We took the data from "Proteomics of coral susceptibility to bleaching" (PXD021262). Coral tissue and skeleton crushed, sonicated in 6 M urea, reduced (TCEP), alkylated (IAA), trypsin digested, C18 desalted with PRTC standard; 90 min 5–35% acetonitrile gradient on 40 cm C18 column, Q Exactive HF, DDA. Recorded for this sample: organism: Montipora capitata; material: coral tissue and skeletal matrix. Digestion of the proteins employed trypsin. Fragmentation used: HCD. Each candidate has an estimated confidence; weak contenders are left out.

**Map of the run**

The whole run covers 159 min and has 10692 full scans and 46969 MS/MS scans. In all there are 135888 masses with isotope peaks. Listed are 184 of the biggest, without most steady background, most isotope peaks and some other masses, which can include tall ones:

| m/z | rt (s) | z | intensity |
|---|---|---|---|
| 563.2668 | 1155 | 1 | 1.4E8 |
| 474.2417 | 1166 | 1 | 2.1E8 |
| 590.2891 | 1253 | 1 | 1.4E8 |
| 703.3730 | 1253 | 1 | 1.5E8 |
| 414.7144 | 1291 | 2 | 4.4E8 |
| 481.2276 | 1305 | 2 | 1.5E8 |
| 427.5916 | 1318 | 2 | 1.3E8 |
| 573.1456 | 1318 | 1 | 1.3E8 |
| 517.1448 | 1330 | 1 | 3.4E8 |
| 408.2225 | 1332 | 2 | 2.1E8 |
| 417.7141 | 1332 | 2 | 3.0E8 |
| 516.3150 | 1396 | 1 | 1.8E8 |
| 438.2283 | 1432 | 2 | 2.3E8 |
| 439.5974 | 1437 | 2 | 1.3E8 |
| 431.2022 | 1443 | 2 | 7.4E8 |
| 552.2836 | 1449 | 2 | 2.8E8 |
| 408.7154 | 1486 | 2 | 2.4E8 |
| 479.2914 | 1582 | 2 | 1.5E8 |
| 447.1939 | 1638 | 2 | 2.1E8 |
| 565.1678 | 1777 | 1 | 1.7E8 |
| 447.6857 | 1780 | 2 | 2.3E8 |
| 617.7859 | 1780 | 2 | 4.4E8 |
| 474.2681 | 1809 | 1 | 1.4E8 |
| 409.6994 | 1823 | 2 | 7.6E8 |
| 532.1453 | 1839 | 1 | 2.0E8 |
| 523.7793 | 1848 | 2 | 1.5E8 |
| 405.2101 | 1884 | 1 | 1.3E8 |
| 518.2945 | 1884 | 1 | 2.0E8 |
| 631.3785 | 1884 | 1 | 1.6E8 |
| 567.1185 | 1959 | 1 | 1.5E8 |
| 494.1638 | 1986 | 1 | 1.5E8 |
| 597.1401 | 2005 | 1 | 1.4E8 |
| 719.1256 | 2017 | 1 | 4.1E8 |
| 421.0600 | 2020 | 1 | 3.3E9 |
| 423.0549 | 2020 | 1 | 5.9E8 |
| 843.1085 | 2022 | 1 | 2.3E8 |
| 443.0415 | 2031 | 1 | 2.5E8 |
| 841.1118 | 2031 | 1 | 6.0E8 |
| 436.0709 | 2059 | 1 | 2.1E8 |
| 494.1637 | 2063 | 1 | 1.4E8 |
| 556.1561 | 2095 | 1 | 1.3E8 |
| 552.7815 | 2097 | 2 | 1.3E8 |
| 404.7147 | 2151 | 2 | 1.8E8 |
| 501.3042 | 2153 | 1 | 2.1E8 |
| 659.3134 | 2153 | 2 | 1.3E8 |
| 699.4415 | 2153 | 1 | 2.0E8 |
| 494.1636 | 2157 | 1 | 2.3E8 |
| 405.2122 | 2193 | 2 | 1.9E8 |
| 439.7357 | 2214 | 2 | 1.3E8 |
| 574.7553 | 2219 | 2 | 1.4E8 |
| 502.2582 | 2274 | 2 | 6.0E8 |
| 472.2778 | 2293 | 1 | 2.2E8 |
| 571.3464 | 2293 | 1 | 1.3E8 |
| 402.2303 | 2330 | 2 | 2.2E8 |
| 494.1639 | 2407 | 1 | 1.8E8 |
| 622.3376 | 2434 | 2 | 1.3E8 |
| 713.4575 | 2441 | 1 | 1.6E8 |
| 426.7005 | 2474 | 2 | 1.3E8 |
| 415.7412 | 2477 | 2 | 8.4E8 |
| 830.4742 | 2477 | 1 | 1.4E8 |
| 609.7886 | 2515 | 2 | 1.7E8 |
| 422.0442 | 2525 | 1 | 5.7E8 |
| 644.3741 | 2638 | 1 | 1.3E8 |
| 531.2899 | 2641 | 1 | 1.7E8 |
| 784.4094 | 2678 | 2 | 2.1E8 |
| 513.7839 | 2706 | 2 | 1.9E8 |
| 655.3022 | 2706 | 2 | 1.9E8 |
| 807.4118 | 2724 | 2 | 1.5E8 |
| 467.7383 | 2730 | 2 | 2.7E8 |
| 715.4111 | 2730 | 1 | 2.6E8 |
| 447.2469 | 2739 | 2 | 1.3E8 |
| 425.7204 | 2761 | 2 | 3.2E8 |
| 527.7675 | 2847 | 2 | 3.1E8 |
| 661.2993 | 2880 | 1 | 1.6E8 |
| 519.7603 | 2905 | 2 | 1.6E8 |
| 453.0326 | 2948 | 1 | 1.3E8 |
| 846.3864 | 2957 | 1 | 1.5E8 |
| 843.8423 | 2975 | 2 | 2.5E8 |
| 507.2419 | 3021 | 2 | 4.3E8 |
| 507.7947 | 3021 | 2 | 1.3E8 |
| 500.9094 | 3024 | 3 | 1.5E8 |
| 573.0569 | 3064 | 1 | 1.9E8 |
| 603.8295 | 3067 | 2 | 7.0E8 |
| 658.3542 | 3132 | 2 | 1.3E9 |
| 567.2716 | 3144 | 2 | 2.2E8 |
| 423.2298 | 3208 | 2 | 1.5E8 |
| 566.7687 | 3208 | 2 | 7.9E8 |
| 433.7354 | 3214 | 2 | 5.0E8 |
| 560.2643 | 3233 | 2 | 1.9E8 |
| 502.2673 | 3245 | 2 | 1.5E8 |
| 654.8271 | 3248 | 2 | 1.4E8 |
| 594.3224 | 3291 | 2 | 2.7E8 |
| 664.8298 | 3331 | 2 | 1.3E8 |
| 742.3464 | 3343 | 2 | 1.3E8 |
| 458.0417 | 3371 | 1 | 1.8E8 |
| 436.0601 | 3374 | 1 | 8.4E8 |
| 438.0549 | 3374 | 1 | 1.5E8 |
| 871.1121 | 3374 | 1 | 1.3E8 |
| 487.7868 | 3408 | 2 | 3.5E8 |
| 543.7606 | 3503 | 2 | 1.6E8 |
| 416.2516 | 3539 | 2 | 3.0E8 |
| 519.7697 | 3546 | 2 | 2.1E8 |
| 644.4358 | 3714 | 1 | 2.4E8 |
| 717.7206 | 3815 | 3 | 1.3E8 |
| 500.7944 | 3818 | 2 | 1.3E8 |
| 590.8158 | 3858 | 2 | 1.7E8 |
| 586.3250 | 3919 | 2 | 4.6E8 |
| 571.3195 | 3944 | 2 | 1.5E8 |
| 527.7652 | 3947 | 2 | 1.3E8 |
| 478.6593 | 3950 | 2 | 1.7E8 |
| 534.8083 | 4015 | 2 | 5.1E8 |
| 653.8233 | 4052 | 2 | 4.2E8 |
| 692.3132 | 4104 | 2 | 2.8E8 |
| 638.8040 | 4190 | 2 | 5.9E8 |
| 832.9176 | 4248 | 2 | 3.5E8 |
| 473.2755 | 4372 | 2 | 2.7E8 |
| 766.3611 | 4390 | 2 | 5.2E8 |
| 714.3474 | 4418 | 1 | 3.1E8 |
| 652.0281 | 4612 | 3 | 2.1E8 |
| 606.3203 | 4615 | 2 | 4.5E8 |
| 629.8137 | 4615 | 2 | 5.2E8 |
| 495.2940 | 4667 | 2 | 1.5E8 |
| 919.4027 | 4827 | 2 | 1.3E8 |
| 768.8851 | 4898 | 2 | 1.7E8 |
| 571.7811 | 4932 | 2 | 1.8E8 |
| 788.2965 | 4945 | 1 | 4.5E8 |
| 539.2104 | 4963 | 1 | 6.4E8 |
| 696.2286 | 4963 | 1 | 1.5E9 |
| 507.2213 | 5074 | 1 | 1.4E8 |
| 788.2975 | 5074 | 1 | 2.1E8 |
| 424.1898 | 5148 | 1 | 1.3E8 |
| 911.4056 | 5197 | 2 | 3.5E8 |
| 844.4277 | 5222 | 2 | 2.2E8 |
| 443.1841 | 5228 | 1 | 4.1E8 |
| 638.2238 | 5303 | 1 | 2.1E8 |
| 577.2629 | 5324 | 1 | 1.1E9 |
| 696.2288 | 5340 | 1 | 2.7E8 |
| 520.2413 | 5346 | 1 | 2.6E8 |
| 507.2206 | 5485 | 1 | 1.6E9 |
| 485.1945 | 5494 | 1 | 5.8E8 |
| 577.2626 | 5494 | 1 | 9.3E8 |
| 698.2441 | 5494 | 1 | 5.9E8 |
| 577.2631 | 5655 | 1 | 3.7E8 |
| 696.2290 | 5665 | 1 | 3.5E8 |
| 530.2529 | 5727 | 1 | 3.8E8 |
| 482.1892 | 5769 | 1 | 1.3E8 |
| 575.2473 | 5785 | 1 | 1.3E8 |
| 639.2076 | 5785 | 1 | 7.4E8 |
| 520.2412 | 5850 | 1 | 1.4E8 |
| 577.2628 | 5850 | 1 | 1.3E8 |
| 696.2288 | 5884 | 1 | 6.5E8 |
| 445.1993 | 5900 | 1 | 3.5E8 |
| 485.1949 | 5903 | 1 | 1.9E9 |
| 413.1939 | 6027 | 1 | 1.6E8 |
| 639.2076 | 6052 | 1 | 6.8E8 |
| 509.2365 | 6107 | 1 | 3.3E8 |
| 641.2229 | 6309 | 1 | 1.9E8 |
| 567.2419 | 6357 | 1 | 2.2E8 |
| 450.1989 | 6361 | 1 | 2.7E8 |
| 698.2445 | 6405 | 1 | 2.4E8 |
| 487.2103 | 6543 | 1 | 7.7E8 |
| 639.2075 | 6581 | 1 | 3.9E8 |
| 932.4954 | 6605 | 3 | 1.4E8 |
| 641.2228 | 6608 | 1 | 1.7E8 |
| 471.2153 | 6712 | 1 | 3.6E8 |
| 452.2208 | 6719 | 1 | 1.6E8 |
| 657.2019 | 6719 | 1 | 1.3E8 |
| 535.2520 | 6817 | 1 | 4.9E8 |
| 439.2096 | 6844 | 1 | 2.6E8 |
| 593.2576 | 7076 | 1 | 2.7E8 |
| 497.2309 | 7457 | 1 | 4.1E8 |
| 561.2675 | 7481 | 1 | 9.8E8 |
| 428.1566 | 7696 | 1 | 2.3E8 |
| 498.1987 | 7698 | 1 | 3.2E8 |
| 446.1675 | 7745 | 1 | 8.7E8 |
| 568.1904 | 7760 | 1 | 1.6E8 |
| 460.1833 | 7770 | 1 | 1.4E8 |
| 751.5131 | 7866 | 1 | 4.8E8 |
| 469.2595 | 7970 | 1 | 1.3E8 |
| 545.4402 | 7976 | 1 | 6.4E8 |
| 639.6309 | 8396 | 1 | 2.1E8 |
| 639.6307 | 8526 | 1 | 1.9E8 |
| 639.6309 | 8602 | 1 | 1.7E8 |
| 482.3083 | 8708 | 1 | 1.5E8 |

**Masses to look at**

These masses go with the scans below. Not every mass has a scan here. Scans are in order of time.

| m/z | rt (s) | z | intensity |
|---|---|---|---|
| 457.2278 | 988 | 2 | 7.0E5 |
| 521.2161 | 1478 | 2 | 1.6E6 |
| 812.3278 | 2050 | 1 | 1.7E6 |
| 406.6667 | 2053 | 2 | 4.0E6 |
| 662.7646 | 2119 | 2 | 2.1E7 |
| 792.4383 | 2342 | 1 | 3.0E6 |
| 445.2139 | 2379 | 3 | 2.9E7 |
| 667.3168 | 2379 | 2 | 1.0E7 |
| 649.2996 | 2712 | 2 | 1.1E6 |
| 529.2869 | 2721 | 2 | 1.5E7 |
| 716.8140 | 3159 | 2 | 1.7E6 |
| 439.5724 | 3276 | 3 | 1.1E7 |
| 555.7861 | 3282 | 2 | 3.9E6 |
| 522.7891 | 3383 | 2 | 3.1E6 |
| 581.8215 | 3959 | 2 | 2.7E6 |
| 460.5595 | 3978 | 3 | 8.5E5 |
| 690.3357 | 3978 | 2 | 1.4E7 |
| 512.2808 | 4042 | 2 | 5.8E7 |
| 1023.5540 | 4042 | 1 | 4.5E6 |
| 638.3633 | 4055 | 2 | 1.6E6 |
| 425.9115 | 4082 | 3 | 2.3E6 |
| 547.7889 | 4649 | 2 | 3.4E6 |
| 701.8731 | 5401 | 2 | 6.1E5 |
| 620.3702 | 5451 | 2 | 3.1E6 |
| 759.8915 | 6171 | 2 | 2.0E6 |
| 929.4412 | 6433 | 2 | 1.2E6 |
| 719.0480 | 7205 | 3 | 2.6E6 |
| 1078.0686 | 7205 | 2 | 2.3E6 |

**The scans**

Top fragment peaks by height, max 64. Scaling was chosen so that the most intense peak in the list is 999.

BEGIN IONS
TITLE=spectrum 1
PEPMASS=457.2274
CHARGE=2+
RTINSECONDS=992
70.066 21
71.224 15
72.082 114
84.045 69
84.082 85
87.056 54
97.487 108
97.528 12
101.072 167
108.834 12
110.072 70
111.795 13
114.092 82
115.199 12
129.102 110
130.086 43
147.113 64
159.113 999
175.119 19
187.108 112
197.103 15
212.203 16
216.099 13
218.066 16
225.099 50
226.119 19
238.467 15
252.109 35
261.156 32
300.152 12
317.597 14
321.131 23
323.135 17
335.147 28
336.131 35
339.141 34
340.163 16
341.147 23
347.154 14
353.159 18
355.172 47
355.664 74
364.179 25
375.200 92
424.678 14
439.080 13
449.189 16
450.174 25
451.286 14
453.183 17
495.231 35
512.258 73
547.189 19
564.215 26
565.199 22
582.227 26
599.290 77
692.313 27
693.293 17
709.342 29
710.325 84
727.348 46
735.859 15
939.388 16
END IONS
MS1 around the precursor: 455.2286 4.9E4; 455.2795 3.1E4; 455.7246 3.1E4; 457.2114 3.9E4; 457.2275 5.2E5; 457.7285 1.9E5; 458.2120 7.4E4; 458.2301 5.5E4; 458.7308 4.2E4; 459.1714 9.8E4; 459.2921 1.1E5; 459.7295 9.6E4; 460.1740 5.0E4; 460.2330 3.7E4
Possible sequences:
- SVQSHNNK, high
Assignments: 72.082 is V immonium, 84.045 is Q-NH3 immonium, 84.082 is K-NH3 immonium, 87.056 is N immonium, 101.072 is Q immonium, 110.072 is H immonium, 129.102 is y1-H2O, 130.086 is y1-NH3, 147.113 is y1, 159.113 is a2, 187.108 is b2, 197.103 is int SH-CO, 216.099 is int QS, 225.099 is int SH, 252.109 is int HN, 261.156 is y2, 300.152 is y5++, 321.131 is int SHN-H2O, 335.147 is int QSH-H2O, 339.141 is int SHN, 353.159 is int QSH, 355.172 is y6-H2O++, 355.664 is y6-NH3++, 364.179 is y6++, 375.200 is y3, 453.183 is int SHNN, 495.231 is y4-NH3, 512.258 is y4, 599.290 is y5, 709.342 is y6-H2O, 710.325 is y6-NH3, 727.348 is y6

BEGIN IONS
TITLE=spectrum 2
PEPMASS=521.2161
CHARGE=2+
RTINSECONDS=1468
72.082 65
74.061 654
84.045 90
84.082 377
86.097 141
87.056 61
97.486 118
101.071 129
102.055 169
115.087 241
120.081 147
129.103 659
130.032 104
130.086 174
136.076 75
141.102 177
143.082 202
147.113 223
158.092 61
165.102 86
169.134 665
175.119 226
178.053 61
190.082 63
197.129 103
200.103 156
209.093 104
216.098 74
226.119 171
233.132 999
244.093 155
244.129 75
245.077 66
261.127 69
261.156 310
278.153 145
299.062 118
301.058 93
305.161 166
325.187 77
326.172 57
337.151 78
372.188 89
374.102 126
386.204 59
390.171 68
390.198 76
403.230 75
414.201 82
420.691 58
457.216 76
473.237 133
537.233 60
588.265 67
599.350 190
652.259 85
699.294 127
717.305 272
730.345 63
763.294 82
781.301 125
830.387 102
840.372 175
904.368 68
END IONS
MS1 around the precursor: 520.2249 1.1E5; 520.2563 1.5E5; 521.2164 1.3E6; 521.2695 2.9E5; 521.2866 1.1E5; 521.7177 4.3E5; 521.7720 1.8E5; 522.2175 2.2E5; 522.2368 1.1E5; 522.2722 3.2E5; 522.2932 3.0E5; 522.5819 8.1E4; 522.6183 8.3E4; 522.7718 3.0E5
Possible sequences:
- M(ox)IEDM(ox)ENK, high
Assignments: 84.045 is E-H2O immonium, 84.082 is K-NH3 immonium, 86.097 is L/I immonium, 87.056 is N immonium, 102.055 is E immonium, 129.103 is y1-H2O, 130.086 is y1-NH3, 147.113 is y1, 197.129 is b2-CH4SO, 233.132 is a2, 244.129 is y2-NH3, 261.127 is b2, 261.156 is y2, 326.172 is b3-CH4SO, 372.188 is y3-H2O, 390.171 is b3, 390.198 is y3, 473.237 is y4-CH4SO, 537.233 is y4, 588.265 is y5-CH4SO, 652.259 is y5, 717.305 is y6-CH4SO, 763.294 is y6-H2O, 781.301 is y6, 830.387 is y7-CH4SO

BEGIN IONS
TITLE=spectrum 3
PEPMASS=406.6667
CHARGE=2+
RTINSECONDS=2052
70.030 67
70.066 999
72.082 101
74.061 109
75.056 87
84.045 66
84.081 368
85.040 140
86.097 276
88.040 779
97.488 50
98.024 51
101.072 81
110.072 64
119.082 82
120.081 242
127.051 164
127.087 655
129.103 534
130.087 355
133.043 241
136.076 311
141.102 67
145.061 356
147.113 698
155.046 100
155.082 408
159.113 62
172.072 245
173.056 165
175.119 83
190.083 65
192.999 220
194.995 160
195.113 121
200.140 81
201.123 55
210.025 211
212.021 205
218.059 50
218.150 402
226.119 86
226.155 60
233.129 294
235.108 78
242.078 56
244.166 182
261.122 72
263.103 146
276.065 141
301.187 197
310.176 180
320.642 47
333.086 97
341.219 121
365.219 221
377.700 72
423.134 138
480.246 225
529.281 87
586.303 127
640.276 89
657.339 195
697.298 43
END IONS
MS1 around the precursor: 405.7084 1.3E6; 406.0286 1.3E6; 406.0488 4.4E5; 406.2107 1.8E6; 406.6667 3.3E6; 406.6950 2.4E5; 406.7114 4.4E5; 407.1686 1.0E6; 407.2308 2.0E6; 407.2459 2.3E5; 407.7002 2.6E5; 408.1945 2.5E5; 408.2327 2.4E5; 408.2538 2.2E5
Possible sequences:
- DGC(cam)DFAK, high
Assignments: 84.081 is K-NH3 immonium, 88.040 is a1, 120.081 is F immonium, 129.103 is y1-H2O, 130.087 is y1-NH3, 133.043 is C(cam) immonium, 145.061 is a2, 147.113 is y1, 155.046 is b2-H2O, 173.056 is b2, 200.140 is y2-H2O, 201.123 is y2-NH3, 218.150 is y2, 320.642 is y5++, 333.086 is b3, 365.219 is y3, 423.134 is int C(cam)DF, 480.246 is y4, 640.276 is y5, 697.298 is y6

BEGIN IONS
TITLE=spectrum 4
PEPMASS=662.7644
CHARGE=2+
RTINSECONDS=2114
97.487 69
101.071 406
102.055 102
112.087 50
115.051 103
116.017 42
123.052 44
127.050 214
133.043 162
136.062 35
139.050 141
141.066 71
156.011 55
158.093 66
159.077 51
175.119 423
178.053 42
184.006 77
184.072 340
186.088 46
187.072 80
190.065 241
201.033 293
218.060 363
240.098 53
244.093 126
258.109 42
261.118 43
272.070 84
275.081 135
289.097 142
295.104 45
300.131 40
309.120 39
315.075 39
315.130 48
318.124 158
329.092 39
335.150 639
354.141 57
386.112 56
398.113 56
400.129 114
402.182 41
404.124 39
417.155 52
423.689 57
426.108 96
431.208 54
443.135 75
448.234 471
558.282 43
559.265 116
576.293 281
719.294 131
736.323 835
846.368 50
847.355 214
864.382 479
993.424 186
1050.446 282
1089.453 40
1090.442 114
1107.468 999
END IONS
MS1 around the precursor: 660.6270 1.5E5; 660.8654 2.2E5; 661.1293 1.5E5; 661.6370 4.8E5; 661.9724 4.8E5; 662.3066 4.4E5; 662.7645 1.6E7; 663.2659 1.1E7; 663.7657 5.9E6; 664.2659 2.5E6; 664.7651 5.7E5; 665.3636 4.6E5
Possible sequences:
- GC(cam)GGEQC(cam)QLC(cam)R, high
Assignments: 101.071 is Q immonium, 102.055 is E immonium, 112.087 is R-NH3 immonium, 115.051 is int GG, 133.043 is C(cam) immonium, 158.093 is y1-NH3, 159.077 is int GE-CO, 175.119 is y1, 187.072 is int GE, 190.065 is a2, 218.060 is b2, 240.098 is int EQ-H2O, 244.093 is int GGE, 258.109 is int EQ, 275.081 is b3, 289.097 is int QC(cam), 315.130 is int GEQ, 318.124 is y2-NH3, 335.150 is y2, 402.182 is int C(cam)QL, 404.124 is int C(cam)GGE, 417.155 is int QC(cam)Q, 431.208 is y3-NH3, 443.135 is b5-H2O, 448.234 is y3, 558.282 is y4-H2O, 559.265 is y4-NH3, 576.293 is y4, 719.294 is y5-NH3, 736.323 is y5, 847.355 is y6-NH3, 864.382 is y6, 993.424 is y7, 1050.446 is y8, 1089.453 is y9-H2O, 1090.442 is y9-NH3, 1107.468 is y9

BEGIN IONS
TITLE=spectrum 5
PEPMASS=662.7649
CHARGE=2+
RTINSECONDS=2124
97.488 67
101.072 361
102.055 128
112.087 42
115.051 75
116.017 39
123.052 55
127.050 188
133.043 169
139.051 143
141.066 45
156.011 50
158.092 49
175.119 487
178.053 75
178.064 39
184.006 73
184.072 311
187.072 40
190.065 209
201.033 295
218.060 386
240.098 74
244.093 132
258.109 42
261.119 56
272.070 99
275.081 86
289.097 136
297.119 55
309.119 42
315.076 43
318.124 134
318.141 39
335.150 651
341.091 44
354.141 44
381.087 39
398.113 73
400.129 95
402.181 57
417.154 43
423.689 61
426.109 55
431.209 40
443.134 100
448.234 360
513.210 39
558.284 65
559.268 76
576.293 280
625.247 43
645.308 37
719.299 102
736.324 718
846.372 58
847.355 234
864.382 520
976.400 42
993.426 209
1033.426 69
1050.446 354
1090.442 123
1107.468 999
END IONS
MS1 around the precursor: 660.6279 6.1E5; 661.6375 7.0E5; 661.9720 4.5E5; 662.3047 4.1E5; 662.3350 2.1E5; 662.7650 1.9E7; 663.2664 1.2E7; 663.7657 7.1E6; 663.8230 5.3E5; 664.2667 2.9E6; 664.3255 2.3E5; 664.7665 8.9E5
The same precursor as scan 4 and at about the same time. Shared peaks include that scan's y2, y3, y4, y5, y6, y7, y8 and y9.
Possible sequences:
- GC(cam)GGEQC(cam)QLC(cam)R, high
Assignments: 101.072 is Q immonium, 102.055 is E immonium, 112.087 is R-NH3 immonium, 115.051 is int GG, 133.043 is C(cam) immonium, 158.092 is y1-NH3, 175.119 is y1, 187.072 is int GE, 190.065 is a2, 218.060 is b2, 240.098 is int EQ-H2O, 244.093 is int GGE, 258.109 is int EQ, 275.081 is b3, 289.097 is int QC(cam), 318.124 is y2-NH3, 335.150 is y2, 402.181 is int C(cam)QL, 417.154 is int QC(cam)Q, 431.209 is y3-NH3, 443.134 is b5-H2O, 448.234 is y3, 558.284 is y4-H2O, 559.268 is y4-NH3, 576.293 is y4, 625.247 is y10-H2O++, 719.299 is y5-NH3, 736.324 is y5, 847.355 is y6-NH3, 864.382 is y6, 976.400 is y7-NH3, 993.426 is y7, 1033.426 is y8-NH3, 1050.446 is y8, 1090.442 is y9-NH3, 1107.468 is y9

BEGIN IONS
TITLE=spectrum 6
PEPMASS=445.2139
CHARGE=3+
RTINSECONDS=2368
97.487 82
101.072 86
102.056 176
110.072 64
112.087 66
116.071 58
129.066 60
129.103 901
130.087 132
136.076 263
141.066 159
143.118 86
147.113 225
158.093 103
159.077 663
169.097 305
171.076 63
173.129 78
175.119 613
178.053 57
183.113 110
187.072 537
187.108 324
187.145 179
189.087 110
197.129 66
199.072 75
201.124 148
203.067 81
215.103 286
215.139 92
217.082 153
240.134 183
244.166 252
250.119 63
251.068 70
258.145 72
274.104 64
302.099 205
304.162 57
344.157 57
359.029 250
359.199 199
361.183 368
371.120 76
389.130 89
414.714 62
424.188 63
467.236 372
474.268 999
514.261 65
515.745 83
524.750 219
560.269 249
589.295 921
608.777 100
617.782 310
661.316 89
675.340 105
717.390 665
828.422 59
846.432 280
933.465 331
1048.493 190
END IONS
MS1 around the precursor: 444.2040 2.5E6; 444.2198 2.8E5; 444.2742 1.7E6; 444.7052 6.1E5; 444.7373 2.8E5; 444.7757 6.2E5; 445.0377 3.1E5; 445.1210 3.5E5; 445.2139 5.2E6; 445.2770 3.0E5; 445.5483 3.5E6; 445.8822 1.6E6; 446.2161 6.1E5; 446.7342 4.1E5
Possible sequences:
- VDADSEKDLGER, high
Assignments: 102.056 is E immonium, 112.087 is R-NH3 immonium, 158.093 is y1-NH3, 159.077 is int DA-CO, 175.119 is y1, 187.072 is int DA, 187.108 is a2, 189.087 is int SE-CO, 199.072 is int SE-H2O, 203.067 is int DS, 215.103 is b2, 217.082 is int SE, 258.145 is a3, 274.104 is int ADS, 302.099 is int DAD, 304.162 is y2, 344.157 is y3-NH3, 359.199 is y6++, 361.183 is y3, 389.130 is int DADS, 414.714 is y7-H2O++, 467.236 is y8++, 474.268 is y4, 524.750 is y9++, 560.269 is y10++, 589.295 is y5, 608.777 is y11-H2O++, 617.782 is y11++, 717.390 is y6, 828.422 is y7-H2O, 846.432 is y7, 933.465 is y8, 1048.493 is y9

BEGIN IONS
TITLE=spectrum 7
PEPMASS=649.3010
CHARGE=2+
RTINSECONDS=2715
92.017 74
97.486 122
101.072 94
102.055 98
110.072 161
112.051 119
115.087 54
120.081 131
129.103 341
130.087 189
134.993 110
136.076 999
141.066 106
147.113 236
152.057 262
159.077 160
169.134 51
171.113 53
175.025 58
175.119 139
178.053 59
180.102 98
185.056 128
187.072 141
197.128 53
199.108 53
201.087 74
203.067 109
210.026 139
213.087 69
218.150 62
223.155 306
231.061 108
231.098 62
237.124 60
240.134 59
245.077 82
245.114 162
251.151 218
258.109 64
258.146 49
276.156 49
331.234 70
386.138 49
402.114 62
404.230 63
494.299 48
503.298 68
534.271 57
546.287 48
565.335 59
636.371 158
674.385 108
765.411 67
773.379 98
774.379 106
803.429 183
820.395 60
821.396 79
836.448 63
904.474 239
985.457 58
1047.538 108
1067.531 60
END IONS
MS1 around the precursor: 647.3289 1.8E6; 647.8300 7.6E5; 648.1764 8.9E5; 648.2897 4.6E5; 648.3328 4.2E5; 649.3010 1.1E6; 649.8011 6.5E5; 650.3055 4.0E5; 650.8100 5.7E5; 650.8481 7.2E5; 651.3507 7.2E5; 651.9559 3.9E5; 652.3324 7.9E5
Possible sequences:
- DDYTEERLEK, fairly high
Assignments: 102.055 is E immonium, 129.103 is y1-H2O, 130.087 is y1-NH3, 136.076 is Y immonium, 147.113 is y1, 203.067 is a2, 231.061 is b2, 258.146 is y2-H2O, 276.156 is y2, 534.271 is y8++, 674.385 is y5, 803.429 is y6, 904.474 is y7, 1067.531 is y8

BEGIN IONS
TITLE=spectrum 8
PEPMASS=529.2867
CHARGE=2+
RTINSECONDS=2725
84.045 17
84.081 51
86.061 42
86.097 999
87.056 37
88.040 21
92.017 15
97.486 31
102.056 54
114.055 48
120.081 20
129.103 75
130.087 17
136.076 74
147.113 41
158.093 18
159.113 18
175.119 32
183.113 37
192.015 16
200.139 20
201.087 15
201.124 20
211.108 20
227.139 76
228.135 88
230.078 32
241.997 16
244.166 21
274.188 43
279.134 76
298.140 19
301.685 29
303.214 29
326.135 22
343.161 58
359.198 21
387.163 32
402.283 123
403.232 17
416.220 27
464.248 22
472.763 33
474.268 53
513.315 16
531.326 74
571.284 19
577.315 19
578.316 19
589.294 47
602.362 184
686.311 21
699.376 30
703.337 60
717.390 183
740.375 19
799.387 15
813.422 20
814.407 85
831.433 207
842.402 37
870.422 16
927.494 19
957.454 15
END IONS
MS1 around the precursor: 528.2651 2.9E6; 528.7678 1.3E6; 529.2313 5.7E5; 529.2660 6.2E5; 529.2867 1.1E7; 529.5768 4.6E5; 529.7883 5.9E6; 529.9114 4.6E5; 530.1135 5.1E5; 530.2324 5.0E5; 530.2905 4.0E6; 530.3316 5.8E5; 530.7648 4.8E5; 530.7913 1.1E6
Possible sequences:
- (ac)-ALNDAEVRK, high
Assignments: 84.045 is E-H2O immonium, 84.081 is K-NH3 immonium, 86.061 is a1, 86.097 is L/I immonium, 87.056 is N immonium, 88.040 is D immonium, 102.056 is E immonium, 114.055 is b1, 129.103 is y1-H2O, 130.087 is y1-NH3, 147.113 is y1, 200.139 is int LN-CO, 201.087 is int AE, 227.139 is b2, 228.135 is int LN, 230.078 is int ND, 301.685 is y5++, 303.214 is y2, 343.161 is int LND, 359.198 is y6++, 402.283 is y3, 416.220 is y7++, 464.248 is y8-NH3++, 472.763 is y8++, 513.315 is y4-H2O, 531.326 is y4, 602.362 is y5, 699.376 is y6-H2O, 717.390 is y6, 813.422 is y7-H2O, 814.407 is y7-NH3, 831.433 is y7, 927.494 is y8-NH3

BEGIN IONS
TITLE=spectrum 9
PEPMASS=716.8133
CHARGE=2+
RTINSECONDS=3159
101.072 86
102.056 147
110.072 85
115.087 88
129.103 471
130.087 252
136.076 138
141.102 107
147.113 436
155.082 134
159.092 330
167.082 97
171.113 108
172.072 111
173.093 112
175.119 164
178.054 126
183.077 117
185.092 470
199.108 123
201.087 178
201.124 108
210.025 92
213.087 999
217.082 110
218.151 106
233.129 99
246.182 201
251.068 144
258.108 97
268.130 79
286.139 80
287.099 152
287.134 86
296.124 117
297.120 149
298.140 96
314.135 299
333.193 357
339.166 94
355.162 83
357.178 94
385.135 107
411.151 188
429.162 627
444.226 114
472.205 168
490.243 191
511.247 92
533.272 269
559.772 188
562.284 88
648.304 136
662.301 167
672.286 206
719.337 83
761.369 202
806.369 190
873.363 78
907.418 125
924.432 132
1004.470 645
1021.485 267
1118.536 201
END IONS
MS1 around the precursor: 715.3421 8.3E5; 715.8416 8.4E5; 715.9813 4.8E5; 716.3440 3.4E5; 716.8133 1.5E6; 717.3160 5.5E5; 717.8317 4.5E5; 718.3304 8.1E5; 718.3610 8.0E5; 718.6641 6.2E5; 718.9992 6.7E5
Possible sequences:
- PDTDPTSADAEWK, high
Assignments: 102.056 is E immonium, 129.103 is y1-H2O, 130.087 is y1-NH3, 147.113 is y1, 159.092 is W immonium, 171.113 is int PT-CO, 173.093 is int AE-CO, 183.077 is int AE-H2O, 185.092 is a2, 199.108 is int PT, 201.087 is int AE, 213.087 is b2, 217.082 is int DT, 258.108 is int ADA, 286.139 is a3, 296.124 is b3-H2O, 314.135 is b3, 333.193 is y2, 357.178 is int PTSA, 411.151 is b4-H2O, 429.162 is b4, 444.226 is y3-H2O, 472.205 is int PTSAD, 533.272 is y4, 648.304 is y5, 719.337 is y6, 806.369 is y7, 907.418 is y8, 1004.470 is y9

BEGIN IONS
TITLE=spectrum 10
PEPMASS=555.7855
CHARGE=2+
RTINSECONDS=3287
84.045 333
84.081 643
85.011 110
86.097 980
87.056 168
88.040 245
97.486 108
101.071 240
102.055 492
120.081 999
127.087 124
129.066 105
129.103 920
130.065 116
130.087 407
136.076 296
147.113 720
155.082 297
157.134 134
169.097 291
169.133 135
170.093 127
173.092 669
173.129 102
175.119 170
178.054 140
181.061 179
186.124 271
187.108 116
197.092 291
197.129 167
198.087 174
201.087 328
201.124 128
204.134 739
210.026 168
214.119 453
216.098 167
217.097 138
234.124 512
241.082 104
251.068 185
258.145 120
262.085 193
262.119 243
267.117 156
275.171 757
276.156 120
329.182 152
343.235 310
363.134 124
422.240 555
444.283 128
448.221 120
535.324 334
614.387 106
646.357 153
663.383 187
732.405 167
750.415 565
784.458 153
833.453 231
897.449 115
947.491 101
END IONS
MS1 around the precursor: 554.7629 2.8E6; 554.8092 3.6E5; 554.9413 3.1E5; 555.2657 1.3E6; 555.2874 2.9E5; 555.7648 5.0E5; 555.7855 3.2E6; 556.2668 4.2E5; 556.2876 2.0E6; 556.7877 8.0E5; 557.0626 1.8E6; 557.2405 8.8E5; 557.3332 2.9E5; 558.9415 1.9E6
Possible sequences:
- VNM(ox)SQLFAGK, high
Assignments: 84.045 is Q-NH3 immonium, 84.081 is K-NH3 immonium, 86.097 is L/I immonium, 87.056 is N immonium, 101.071 is Q immonium, 120.081 is F immonium, 129.066 is int AG, 129.103 is y1-H2O, 130.087 is y1-NH3, 147.113 is y1, 186.124 is a2, 187.108 is y2-NH3, 197.092 is b2-NH3, 198.087 is int SQ-H2O, 204.134 is y2, 214.119 is b2, 216.098 is int SQ, 258.145 is y3-NH3, 262.085 is int NM(ox), 275.171 is y3, 329.182 is int SQL, 363.134 is int M(ox)SQ, 422.240 is y4, 535.324 is y5, 646.357 is y6-NH3, 663.383 is y6, 732.405 is y7-H2O, 750.415 is y7, 833.453 is y8-CH4SO, 897.449 is y8, 947.491 is y9-CH4SO

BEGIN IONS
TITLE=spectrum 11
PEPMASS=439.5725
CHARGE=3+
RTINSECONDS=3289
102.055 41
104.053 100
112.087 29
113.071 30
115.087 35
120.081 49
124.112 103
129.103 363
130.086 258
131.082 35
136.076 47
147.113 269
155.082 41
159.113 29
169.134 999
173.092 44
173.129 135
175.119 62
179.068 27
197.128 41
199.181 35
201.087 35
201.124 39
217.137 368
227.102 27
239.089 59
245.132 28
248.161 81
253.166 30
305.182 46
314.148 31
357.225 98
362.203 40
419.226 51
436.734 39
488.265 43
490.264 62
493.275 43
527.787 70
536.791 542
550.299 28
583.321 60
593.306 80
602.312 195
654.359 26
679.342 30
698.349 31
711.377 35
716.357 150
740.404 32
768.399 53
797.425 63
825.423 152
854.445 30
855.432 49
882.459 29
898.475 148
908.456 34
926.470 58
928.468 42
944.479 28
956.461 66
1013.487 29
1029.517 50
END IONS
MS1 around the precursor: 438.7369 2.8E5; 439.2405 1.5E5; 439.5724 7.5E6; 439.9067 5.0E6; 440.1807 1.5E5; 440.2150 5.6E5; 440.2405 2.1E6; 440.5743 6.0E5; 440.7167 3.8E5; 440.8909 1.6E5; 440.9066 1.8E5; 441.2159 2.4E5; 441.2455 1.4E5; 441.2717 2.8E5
Possible sequences:
- LMSLRPE(me)GSGGAK, low
Assignments: 104.053 is M immonium, 112.087 is R-NH3 immonium, 129.103 is y1-H2O, 130.086 is y1-NH3, 147.113 is y1, 173.092 is int E(me)G-CO, 201.087 is int E(me)G, 201.124 is y2-NH3, 217.137 is a2, 245.132 is b2, 357.225 is int SLR, 419.226 is y5, 436.734 is y9++, 488.265 is int MSLR, 493.275 is y10++, 527.787 is y11-H2O++, 536.791 is y11++, 593.306 is y12-H2O++, 602.312 is y12++, 698.349 is y8-H2O, 716.357 is y8, 854.445 is y9-H2O, 855.432 is y9-NH3, 898.475 is b8

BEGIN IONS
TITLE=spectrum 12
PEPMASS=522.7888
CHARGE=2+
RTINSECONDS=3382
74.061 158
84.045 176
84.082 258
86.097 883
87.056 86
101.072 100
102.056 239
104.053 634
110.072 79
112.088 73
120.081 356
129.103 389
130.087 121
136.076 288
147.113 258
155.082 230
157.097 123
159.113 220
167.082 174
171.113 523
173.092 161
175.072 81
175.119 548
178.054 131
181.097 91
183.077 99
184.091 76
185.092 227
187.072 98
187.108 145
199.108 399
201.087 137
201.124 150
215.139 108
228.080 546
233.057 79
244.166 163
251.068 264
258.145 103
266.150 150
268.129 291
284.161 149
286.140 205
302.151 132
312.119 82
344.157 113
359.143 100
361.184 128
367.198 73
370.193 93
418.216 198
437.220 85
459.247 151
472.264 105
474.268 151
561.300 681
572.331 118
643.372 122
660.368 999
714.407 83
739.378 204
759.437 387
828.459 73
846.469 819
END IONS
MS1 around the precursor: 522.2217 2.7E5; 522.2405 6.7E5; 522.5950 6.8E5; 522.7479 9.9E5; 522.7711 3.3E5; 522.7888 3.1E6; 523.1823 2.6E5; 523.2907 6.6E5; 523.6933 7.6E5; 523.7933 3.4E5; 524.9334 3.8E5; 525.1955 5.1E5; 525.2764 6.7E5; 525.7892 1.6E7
Possible sequences:
- TPSVVSLGER, high
Assignments: 74.061 is a1, 84.045 is E-H2O immonium, 86.097 is L/I immonium, 102.056 is E immonium, 112.088 is R-NH3 immonium, 157.097 is int PS-CO, 159.113 is int SV-CO, 167.082 is int PS-H2O, 171.113 is a2, 175.119 is y1, 181.097 is b2-H2O, 185.092 is int PS, 187.072 is int GE, 187.108 is int SV, 199.108 is b2, 201.124 is int SL, 258.145 is a3, 266.150 is int PSV-H2O, 268.129 is b3-H2O, 284.161 is int PSV, 286.140 is b3, 344.157 is y3-NH3, 361.184 is y3, 367.198 is b4-H2O, 472.264 is y9++, 474.268 is y4, 561.300 is y5, 660.368 is y6, 759.437 is y7, 828.459 is y8-H2O, 846.469 is y8

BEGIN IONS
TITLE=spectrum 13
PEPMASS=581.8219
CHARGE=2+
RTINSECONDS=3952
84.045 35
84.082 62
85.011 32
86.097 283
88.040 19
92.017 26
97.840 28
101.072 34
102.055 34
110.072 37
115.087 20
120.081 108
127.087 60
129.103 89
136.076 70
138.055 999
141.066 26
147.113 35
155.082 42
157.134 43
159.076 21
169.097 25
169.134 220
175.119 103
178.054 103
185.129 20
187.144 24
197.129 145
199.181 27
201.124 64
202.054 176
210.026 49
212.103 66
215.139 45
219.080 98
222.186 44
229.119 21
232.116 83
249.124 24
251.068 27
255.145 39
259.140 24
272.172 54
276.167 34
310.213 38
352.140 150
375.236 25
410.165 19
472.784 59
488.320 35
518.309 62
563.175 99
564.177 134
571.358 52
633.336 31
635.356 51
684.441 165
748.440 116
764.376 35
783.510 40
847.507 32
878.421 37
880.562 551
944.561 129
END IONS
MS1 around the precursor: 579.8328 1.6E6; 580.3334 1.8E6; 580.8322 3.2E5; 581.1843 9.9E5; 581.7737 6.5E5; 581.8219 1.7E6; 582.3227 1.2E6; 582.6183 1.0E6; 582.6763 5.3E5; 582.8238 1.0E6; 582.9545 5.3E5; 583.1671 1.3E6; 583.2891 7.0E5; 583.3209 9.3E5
Possible sequences:
- AM(ox)PVIM(ox)LVTR, high
Assignments: 86.097 is L/I immonium, 155.082 is b2-CH4SO, 175.119 is y1, 219.080 is b2, 259.140 is y2-NH3, 276.167 is y2, 375.236 is y3, 472.784 is y8++, 488.320 is y4, 571.358 is y5-CH4SO, 635.356 is y5, 684.441 is y6-CH4SO, 748.440 is y6, 783.510 is y7-CH4SO, 847.507 is y7, 880.562 is y8-CH4SO, 944.561 is y8

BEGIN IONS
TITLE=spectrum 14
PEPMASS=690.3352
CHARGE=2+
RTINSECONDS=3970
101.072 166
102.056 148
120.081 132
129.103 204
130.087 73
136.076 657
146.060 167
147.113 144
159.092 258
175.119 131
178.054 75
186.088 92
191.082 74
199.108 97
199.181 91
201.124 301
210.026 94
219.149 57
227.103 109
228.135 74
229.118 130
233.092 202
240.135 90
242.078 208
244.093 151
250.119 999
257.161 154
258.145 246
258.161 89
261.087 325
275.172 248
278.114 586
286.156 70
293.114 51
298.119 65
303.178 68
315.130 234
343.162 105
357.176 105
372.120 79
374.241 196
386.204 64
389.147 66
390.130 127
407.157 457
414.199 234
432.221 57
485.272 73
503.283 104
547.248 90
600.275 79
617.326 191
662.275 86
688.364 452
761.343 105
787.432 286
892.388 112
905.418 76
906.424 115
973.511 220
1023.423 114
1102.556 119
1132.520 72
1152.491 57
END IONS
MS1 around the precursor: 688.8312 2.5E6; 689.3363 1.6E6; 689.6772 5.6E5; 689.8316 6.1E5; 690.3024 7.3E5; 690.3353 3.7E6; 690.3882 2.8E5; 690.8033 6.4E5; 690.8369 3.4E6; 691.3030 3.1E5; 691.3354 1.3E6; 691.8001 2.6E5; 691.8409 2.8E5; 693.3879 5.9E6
Possible sequences:
- NYEWVANEVQK, high
Assignments: 101.072 is Q immonium, 102.056 is E immonium, 129.103 is y1-H2O, 130.087 is y1-NH3, 136.076 is Y immonium, 147.113 is y1, 159.092 is W immonium, 186.088 is int AN, 201.124 is int EV-CO, 228.135 is int VQ, 229.118 is int EV, 244.093 is int NE, 250.119 is a2, 257.161 is y2-H2O, 258.145 is y2-NH3, 258.161 is int WV-CO, 261.087 is b2-NH3, 275.172 is y2, 278.114 is b2, 286.156 is int WV, 293.114 is int YE, 315.130 is int ANE, 343.162 is int NEV, 357.176 is int EVQ, 374.241 is y3, 389.147 is b3-H2O, 390.130 is b3-NH3, 407.157 is b3, 414.199 is int VANE, 485.272 is y4-H2O, 503.283 is y4, 617.326 is y5, 688.364 is y6, 787.432 is y7, 973.511 is y8, 1102.556 is y9

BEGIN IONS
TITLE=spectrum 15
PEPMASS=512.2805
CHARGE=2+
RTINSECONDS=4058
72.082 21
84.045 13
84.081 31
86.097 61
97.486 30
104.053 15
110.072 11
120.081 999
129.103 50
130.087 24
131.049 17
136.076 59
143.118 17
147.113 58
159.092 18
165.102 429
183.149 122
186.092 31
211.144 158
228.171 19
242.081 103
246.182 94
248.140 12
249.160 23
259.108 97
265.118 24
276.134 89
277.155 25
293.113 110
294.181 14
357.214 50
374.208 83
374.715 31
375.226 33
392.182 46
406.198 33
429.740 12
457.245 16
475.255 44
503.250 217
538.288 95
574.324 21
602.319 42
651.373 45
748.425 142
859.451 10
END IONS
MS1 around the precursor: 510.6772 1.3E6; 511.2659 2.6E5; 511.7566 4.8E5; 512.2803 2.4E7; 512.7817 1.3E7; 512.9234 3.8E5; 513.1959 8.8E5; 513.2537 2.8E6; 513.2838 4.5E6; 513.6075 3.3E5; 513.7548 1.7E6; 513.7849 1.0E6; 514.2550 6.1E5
Possible sequences:
- FQPLYEVK, high
Assignments: 72.082 is V immonium, 84.045 is E-H2O immonium, 84.081 is K-NH3 immonium, 86.097 is L/I immonium, 120.081 is F immonium, 129.103 is y1-H2O, 130.087 is y1-NH3, 136.076 is Y immonium, 147.113 is y1, 183.149 is int PL-CO, 211.144 is int PL, 228.171 is y2-H2O, 246.182 is y2, 248.140 is a2, 249.160 is int LY-CO, 259.108 is b2-NH3, 265.118 is int YE-CO, 276.134 is b2, 277.155 is int LY, 293.113 is int YE, 357.214 is y3-H2O, 374.208 is int PLY, 374.715 is y6++, 375.226 is y3, 392.182 is int YEV, 406.198 is int LYE, 429.740 is y7-H2O++, 503.250 is int PLYE, 538.288 is y4, 602.319 is int PLYEV, 651.373 is y5, 748.425 is y6

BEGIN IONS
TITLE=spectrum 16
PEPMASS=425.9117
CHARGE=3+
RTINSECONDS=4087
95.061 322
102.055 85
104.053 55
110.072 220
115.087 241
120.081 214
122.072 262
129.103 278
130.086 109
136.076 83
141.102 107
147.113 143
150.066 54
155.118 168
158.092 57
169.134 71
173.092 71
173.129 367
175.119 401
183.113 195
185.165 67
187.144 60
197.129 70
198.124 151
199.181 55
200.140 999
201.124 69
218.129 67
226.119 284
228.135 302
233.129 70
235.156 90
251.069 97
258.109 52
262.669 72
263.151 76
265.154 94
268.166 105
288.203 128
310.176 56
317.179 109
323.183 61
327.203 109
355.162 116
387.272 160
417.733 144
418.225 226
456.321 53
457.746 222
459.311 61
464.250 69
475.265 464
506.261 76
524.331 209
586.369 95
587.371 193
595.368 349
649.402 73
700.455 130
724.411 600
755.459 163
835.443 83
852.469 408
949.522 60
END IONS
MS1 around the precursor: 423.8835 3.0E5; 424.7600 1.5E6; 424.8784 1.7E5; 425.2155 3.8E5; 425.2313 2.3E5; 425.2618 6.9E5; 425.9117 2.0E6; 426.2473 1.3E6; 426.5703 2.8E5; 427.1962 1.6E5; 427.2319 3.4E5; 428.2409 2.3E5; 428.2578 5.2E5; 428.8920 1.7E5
Possible sequences:
- NLVPQEAHVLR, high
Assignments: 102.055 is E immonium, 110.072 is H immonium, 158.092 is y1-NH3, 169.134 is int VP-CO, 175.119 is y1, 197.129 is int VP, 198.124 is int PQ-CO, 200.140 is a2, 226.119 is int PQ, 228.135 is b2, 258.109 is int QE, 262.669 is y4++, 288.203 is y2, 310.176 is b3-NH3, 317.179 is y8+++, 327.203 is b3, 355.162 is int PQE, 387.272 is y3, 417.733 is y7-H2O++, 418.225 is y7-NH3++, 475.265 is y8++, 524.331 is y4, 595.368 is y5, 724.411 is y6, 835.443 is y7-NH3, 852.469 is y7, 949.522 is y8

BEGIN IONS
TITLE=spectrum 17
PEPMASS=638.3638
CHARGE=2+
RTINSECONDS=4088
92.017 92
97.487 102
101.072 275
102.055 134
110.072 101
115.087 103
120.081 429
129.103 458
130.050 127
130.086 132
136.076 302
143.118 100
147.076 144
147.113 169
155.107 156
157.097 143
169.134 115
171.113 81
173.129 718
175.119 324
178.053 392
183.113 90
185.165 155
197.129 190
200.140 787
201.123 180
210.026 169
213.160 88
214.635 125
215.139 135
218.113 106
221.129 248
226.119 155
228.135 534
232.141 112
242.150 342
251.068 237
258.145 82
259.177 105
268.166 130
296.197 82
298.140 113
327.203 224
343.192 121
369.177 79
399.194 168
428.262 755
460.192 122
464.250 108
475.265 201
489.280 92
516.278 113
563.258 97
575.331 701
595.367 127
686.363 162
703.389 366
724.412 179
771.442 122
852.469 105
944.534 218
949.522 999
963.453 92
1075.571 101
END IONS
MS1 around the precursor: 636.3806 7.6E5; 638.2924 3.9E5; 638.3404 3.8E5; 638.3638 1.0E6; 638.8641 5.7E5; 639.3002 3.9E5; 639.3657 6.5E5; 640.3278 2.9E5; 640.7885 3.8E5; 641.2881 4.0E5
The same neutral mass as scan 16, at another charge and at about the same time. Recurring here: scan 16's b2, b3, y1, y5, y6, y7, y8 and y8++.
Possible sequences:
- NLVPQEAHVLR, high
Assignments: 101.072 is Q immonium, 102.055 is E immonium, 110.072 is H immonium, 175.119 is y1, 200.140 is a2, 228.135 is b2, 327.203 is b3, 475.265 is y8++, 563.258 is int PQEAH, 595.367 is y5, 724.412 is y6, 852.469 is y7, 949.522 is y8

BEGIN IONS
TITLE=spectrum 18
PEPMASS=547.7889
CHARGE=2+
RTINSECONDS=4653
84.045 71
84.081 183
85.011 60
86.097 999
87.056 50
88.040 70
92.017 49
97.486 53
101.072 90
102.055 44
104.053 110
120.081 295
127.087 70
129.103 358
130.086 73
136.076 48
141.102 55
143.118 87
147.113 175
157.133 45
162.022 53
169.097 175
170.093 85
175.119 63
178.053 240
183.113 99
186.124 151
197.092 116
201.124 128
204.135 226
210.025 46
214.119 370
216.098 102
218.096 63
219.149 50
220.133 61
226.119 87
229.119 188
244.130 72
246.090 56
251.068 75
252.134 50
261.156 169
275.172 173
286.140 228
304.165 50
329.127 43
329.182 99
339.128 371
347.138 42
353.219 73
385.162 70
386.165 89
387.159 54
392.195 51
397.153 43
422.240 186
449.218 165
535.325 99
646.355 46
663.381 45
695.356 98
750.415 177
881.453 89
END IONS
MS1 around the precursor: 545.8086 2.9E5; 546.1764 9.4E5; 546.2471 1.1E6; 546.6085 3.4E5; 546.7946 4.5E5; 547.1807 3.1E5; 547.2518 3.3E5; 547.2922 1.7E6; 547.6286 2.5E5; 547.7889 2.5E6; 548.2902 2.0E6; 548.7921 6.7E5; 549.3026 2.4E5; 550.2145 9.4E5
Compared with scan 10, this peptide measures about 15.99 Da lighter. Recurring here: that scan's b2, y1, y2, y3, y4, y5, y6 and y7. Moved by the same mass: scan 10's y8 to 881.453.
Possible sequences:
- VNMSQLFAGK, high
Assignments: 84.045 is Q-NH3 immonium, 84.081 is K-NH3 immonium, 86.097 is L/I immonium, 87.056 is N immonium, 101.072 is Q immonium, 104.053 is M immonium, 120.081 is F immonium, 129.103 is y1-H2O, 130.086 is y1-NH3, 147.113 is y1, 186.124 is a2, 197.092 is b2-NH3, 204.135 is y2, 214.119 is b2, 216.098 is int SQ, 218.096 is int NM-CO, 246.090 is int NM, 275.172 is y3, 329.127 is int MSQ-H2O, 329.182 is int SQL, 347.138 is int MSQ, 422.240 is y4, 535.325 is y5, 646.355 is y6-NH3, 663.381 is y6, 750.415 is y7, 881.453 is y8

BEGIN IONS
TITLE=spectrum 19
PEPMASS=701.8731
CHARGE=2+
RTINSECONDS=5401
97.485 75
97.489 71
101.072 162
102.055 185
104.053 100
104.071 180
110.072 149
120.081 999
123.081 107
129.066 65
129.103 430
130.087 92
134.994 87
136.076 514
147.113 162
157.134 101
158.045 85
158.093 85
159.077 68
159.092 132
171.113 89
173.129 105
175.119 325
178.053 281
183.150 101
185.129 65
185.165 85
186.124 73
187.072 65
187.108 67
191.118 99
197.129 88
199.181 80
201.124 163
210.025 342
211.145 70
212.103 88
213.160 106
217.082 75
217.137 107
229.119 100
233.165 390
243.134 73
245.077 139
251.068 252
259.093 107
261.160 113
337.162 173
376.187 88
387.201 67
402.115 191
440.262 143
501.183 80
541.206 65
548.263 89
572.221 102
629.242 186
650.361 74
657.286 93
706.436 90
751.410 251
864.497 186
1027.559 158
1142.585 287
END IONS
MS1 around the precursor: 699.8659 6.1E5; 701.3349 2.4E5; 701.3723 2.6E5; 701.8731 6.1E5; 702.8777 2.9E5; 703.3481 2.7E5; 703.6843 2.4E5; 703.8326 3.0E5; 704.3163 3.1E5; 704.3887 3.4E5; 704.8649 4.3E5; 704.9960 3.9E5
Possible sequences:
- FIDYLTNVYVR, high
Assignments: 120.081 is F immonium, 136.076 is Y immonium, 158.093 is y1-NH3, 175.119 is y1, 233.165 is a2, 261.160 is b2, 376.187 is b3, 650.361 is y5, 751.410 is y6, 864.497 is y7, 1027.559 is y8, 1142.585 is y9

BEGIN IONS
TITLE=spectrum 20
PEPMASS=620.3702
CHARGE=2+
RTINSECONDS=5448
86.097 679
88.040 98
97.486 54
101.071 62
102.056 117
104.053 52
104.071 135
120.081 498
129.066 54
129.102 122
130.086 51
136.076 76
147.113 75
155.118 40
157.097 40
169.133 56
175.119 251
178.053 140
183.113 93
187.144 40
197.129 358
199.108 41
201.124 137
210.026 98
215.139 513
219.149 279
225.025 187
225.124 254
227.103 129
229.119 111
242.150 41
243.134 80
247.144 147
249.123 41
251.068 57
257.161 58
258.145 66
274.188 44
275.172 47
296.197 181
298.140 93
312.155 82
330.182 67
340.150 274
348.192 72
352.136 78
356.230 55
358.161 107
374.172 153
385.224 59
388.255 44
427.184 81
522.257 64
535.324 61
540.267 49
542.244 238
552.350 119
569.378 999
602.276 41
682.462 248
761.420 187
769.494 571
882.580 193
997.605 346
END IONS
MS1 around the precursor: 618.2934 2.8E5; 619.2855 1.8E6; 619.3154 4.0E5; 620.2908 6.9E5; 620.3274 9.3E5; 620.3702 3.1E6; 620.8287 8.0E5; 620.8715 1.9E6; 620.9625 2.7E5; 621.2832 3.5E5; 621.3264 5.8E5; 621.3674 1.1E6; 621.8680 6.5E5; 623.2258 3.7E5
Possible sequences:
- ELDLSIPVVVR, high
Assignments: 86.097 is L/I immonium, 88.040 is D immonium, 102.056 is a1, 169.133 is int PV-CO, 175.119 is y1, 183.113 is int LS-H2O, 197.129 is int PV, 201.124 is int LS, 215.139 is a2, 225.124 is b2-H2O, 229.119 is int LD, 243.134 is b2, 257.161 is y2-NH3, 274.188 is y2, 296.197 is int PVV, 340.150 is b3-H2O, 356.230 is y3-NH3, 358.161 is b3, 540.267 is b5-H2O, 552.350 is y5-NH3, 569.378 is y5, 682.462 is y6, 769.494 is y7, 882.580 is y8, 997.605 is y9

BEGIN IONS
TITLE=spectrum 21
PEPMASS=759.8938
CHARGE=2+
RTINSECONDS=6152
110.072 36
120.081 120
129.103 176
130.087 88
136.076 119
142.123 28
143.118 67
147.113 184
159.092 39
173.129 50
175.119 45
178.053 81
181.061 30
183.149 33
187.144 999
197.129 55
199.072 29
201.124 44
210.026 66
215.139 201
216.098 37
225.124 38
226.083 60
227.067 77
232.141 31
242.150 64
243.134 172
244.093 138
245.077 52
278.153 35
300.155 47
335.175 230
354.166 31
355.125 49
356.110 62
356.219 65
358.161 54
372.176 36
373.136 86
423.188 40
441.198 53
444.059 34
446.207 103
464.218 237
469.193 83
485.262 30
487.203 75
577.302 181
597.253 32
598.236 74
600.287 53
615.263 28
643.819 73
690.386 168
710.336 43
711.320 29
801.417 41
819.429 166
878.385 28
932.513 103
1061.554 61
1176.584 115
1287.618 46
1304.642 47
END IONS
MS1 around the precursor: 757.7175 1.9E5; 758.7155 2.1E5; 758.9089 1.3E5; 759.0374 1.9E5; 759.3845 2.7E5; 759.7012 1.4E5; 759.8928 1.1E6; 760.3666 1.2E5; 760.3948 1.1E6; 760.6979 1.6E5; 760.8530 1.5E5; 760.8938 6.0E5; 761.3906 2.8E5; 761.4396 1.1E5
Possible sequences: no confident match

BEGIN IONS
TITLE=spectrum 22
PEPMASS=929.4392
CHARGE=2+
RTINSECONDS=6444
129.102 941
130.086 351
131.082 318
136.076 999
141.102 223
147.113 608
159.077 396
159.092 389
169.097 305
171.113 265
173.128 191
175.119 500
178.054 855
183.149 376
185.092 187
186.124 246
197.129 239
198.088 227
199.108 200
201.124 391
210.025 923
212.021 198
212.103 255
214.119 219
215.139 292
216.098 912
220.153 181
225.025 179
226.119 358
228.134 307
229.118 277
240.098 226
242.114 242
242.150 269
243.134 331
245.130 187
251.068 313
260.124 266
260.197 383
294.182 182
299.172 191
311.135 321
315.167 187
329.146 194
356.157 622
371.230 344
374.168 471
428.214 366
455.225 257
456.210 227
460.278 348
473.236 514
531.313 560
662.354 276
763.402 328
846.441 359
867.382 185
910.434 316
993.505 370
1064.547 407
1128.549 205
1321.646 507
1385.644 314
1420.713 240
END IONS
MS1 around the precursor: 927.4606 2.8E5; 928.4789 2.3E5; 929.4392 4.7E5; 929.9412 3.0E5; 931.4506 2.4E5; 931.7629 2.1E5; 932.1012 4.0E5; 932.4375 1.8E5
Possible sequences:
- SATNVEQAFM(ox)TMAAEIK, high
Assignments: 129.102 is y1-H2O, 130.086 is y1-NH3, 131.082 is a2, 147.113 is y1, 159.077 is b2, 242.114 is b3-H2O, 260.124 is b3, 260.197 is y2, 311.135 is int EQA-H2O, 315.167 is int TNV, 329.146 is int EQA, 356.157 is b4-H2O, 371.230 is y3-H2O, 374.168 is b4, 428.214 is int VEQA, 455.225 is b5-H2O, 456.210 is b5-NH3, 460.278 is y4, 473.236 is b5, 531.313 is y5, 662.354 is y6, 763.402 is y7, 846.441 is y8-CH4SO, 910.434 is y8, 993.505 is y9-CH4SO, 1064.547 is y10-CH4SO, 1128.549 is y10, 1321.646 is y12-CH4SO, 1385.644 is y12, 1420.713 is y13-CH4SO

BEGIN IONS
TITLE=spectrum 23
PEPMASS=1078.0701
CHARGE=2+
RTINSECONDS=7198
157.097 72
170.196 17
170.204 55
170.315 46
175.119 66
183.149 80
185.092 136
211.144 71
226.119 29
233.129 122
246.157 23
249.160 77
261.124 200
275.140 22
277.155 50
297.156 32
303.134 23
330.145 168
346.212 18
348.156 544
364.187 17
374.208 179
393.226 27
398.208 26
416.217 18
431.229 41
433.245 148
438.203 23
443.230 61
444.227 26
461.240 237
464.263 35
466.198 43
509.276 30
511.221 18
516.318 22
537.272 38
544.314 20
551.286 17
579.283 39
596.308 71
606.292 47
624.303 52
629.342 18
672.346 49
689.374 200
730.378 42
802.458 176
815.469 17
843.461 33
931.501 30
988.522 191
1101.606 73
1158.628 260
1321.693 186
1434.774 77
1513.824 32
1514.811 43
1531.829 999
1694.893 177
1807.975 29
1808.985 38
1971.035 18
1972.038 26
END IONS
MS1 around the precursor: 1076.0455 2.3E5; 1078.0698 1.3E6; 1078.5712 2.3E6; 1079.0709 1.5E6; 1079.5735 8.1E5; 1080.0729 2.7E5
Possible sequences:
- SPYLYPLYGLGELPQAFAR, high
Assignments: 157.097 is a2, 175.119 is y1, 183.149 is int PL-CO, 185.092 is b2, 211.144 is int PL, 226.119 is int PQ, 233.129 is int PY-CO, 246.157 is y2, 249.160 is int YL-CO, 261.124 is int PY, 277.155 is int YL, 297.156 is int PQA, 330.145 is b3-H2O, 348.156 is b3, 374.208 is int PYL, 393.226 is y3, 431.229 is int PLYG, 433.245 is a4, 443.230 is b4-H2O, 444.227 is int PQAF, 461.240 is b4, 464.263 is y4, 537.272 is int PYLY, 544.314 is int PLYGL, 596.308 is a5, 606.292 is b5-H2O, 624.303 is b5, 672.346 is y6-NH3, 689.374 is y6, 802.458 is y7, 931.501 is y8, 988.522 is y9, 1101.606 is y10, 1158.628 is y11, 1321.693 is y12, 1434.774 is y13, 1513.824 is y14-H2O, 1514.811 is y14-NH3, 1531.829 is y14, 1694.893 is y15, 1807.975 is y16, 1808.985 is y16 13C, 1971.035 is y17, 1972.038 is y17 13C

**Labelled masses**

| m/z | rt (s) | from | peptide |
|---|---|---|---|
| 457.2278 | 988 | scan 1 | SVQSHNNK |
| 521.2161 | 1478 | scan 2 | M(ox)IEDM(ox)ENK |
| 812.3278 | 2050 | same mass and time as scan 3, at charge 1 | DGC(cam)DFAK |
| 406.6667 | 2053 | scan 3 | DGC(cam)DFAK |
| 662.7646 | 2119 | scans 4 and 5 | GC(cam)GGEQC(cam)QLC(cam)R |
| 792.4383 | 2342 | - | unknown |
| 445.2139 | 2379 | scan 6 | VDADSEKDLGER |
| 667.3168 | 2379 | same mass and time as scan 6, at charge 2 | VDADSEKDLGER |
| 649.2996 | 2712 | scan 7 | DDYTEERLEK |
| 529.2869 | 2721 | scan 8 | (ac)-ALNDAEVRK |
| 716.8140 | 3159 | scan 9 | PDTDPTSADAEWK |
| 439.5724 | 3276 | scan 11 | LMSLRPE(me)GSGGAK (uncertain) |
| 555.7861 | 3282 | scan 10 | VNM(ox)SQLFAGK |
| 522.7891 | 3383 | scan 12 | TPSVVSLGER |
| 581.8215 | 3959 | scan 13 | AM(ox)PVIM(ox)LVTR |
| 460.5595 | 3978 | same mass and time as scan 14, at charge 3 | NYEWVANEVQK |
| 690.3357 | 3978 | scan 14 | NYEWVANEVQK |
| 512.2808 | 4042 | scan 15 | FQPLYEVK |
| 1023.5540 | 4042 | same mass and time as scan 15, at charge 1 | FQPLYEVK |
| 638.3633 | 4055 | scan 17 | NLVPQEAHVLR |
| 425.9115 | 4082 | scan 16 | NLVPQEAHVLR |
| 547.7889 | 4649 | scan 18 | VNMSQLFAGK |
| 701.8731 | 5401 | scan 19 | FIDYLTNVYVR |
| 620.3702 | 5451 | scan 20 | ELDLSIPVVVR |
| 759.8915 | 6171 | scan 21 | unknown |
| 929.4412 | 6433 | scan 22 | SATNVEQAFM(ox)TMAAEIK |
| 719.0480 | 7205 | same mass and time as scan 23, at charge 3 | SPYLYPLYGLGELPQAFAR |
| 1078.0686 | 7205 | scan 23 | SPYLYPLYGLGELPQAFAR |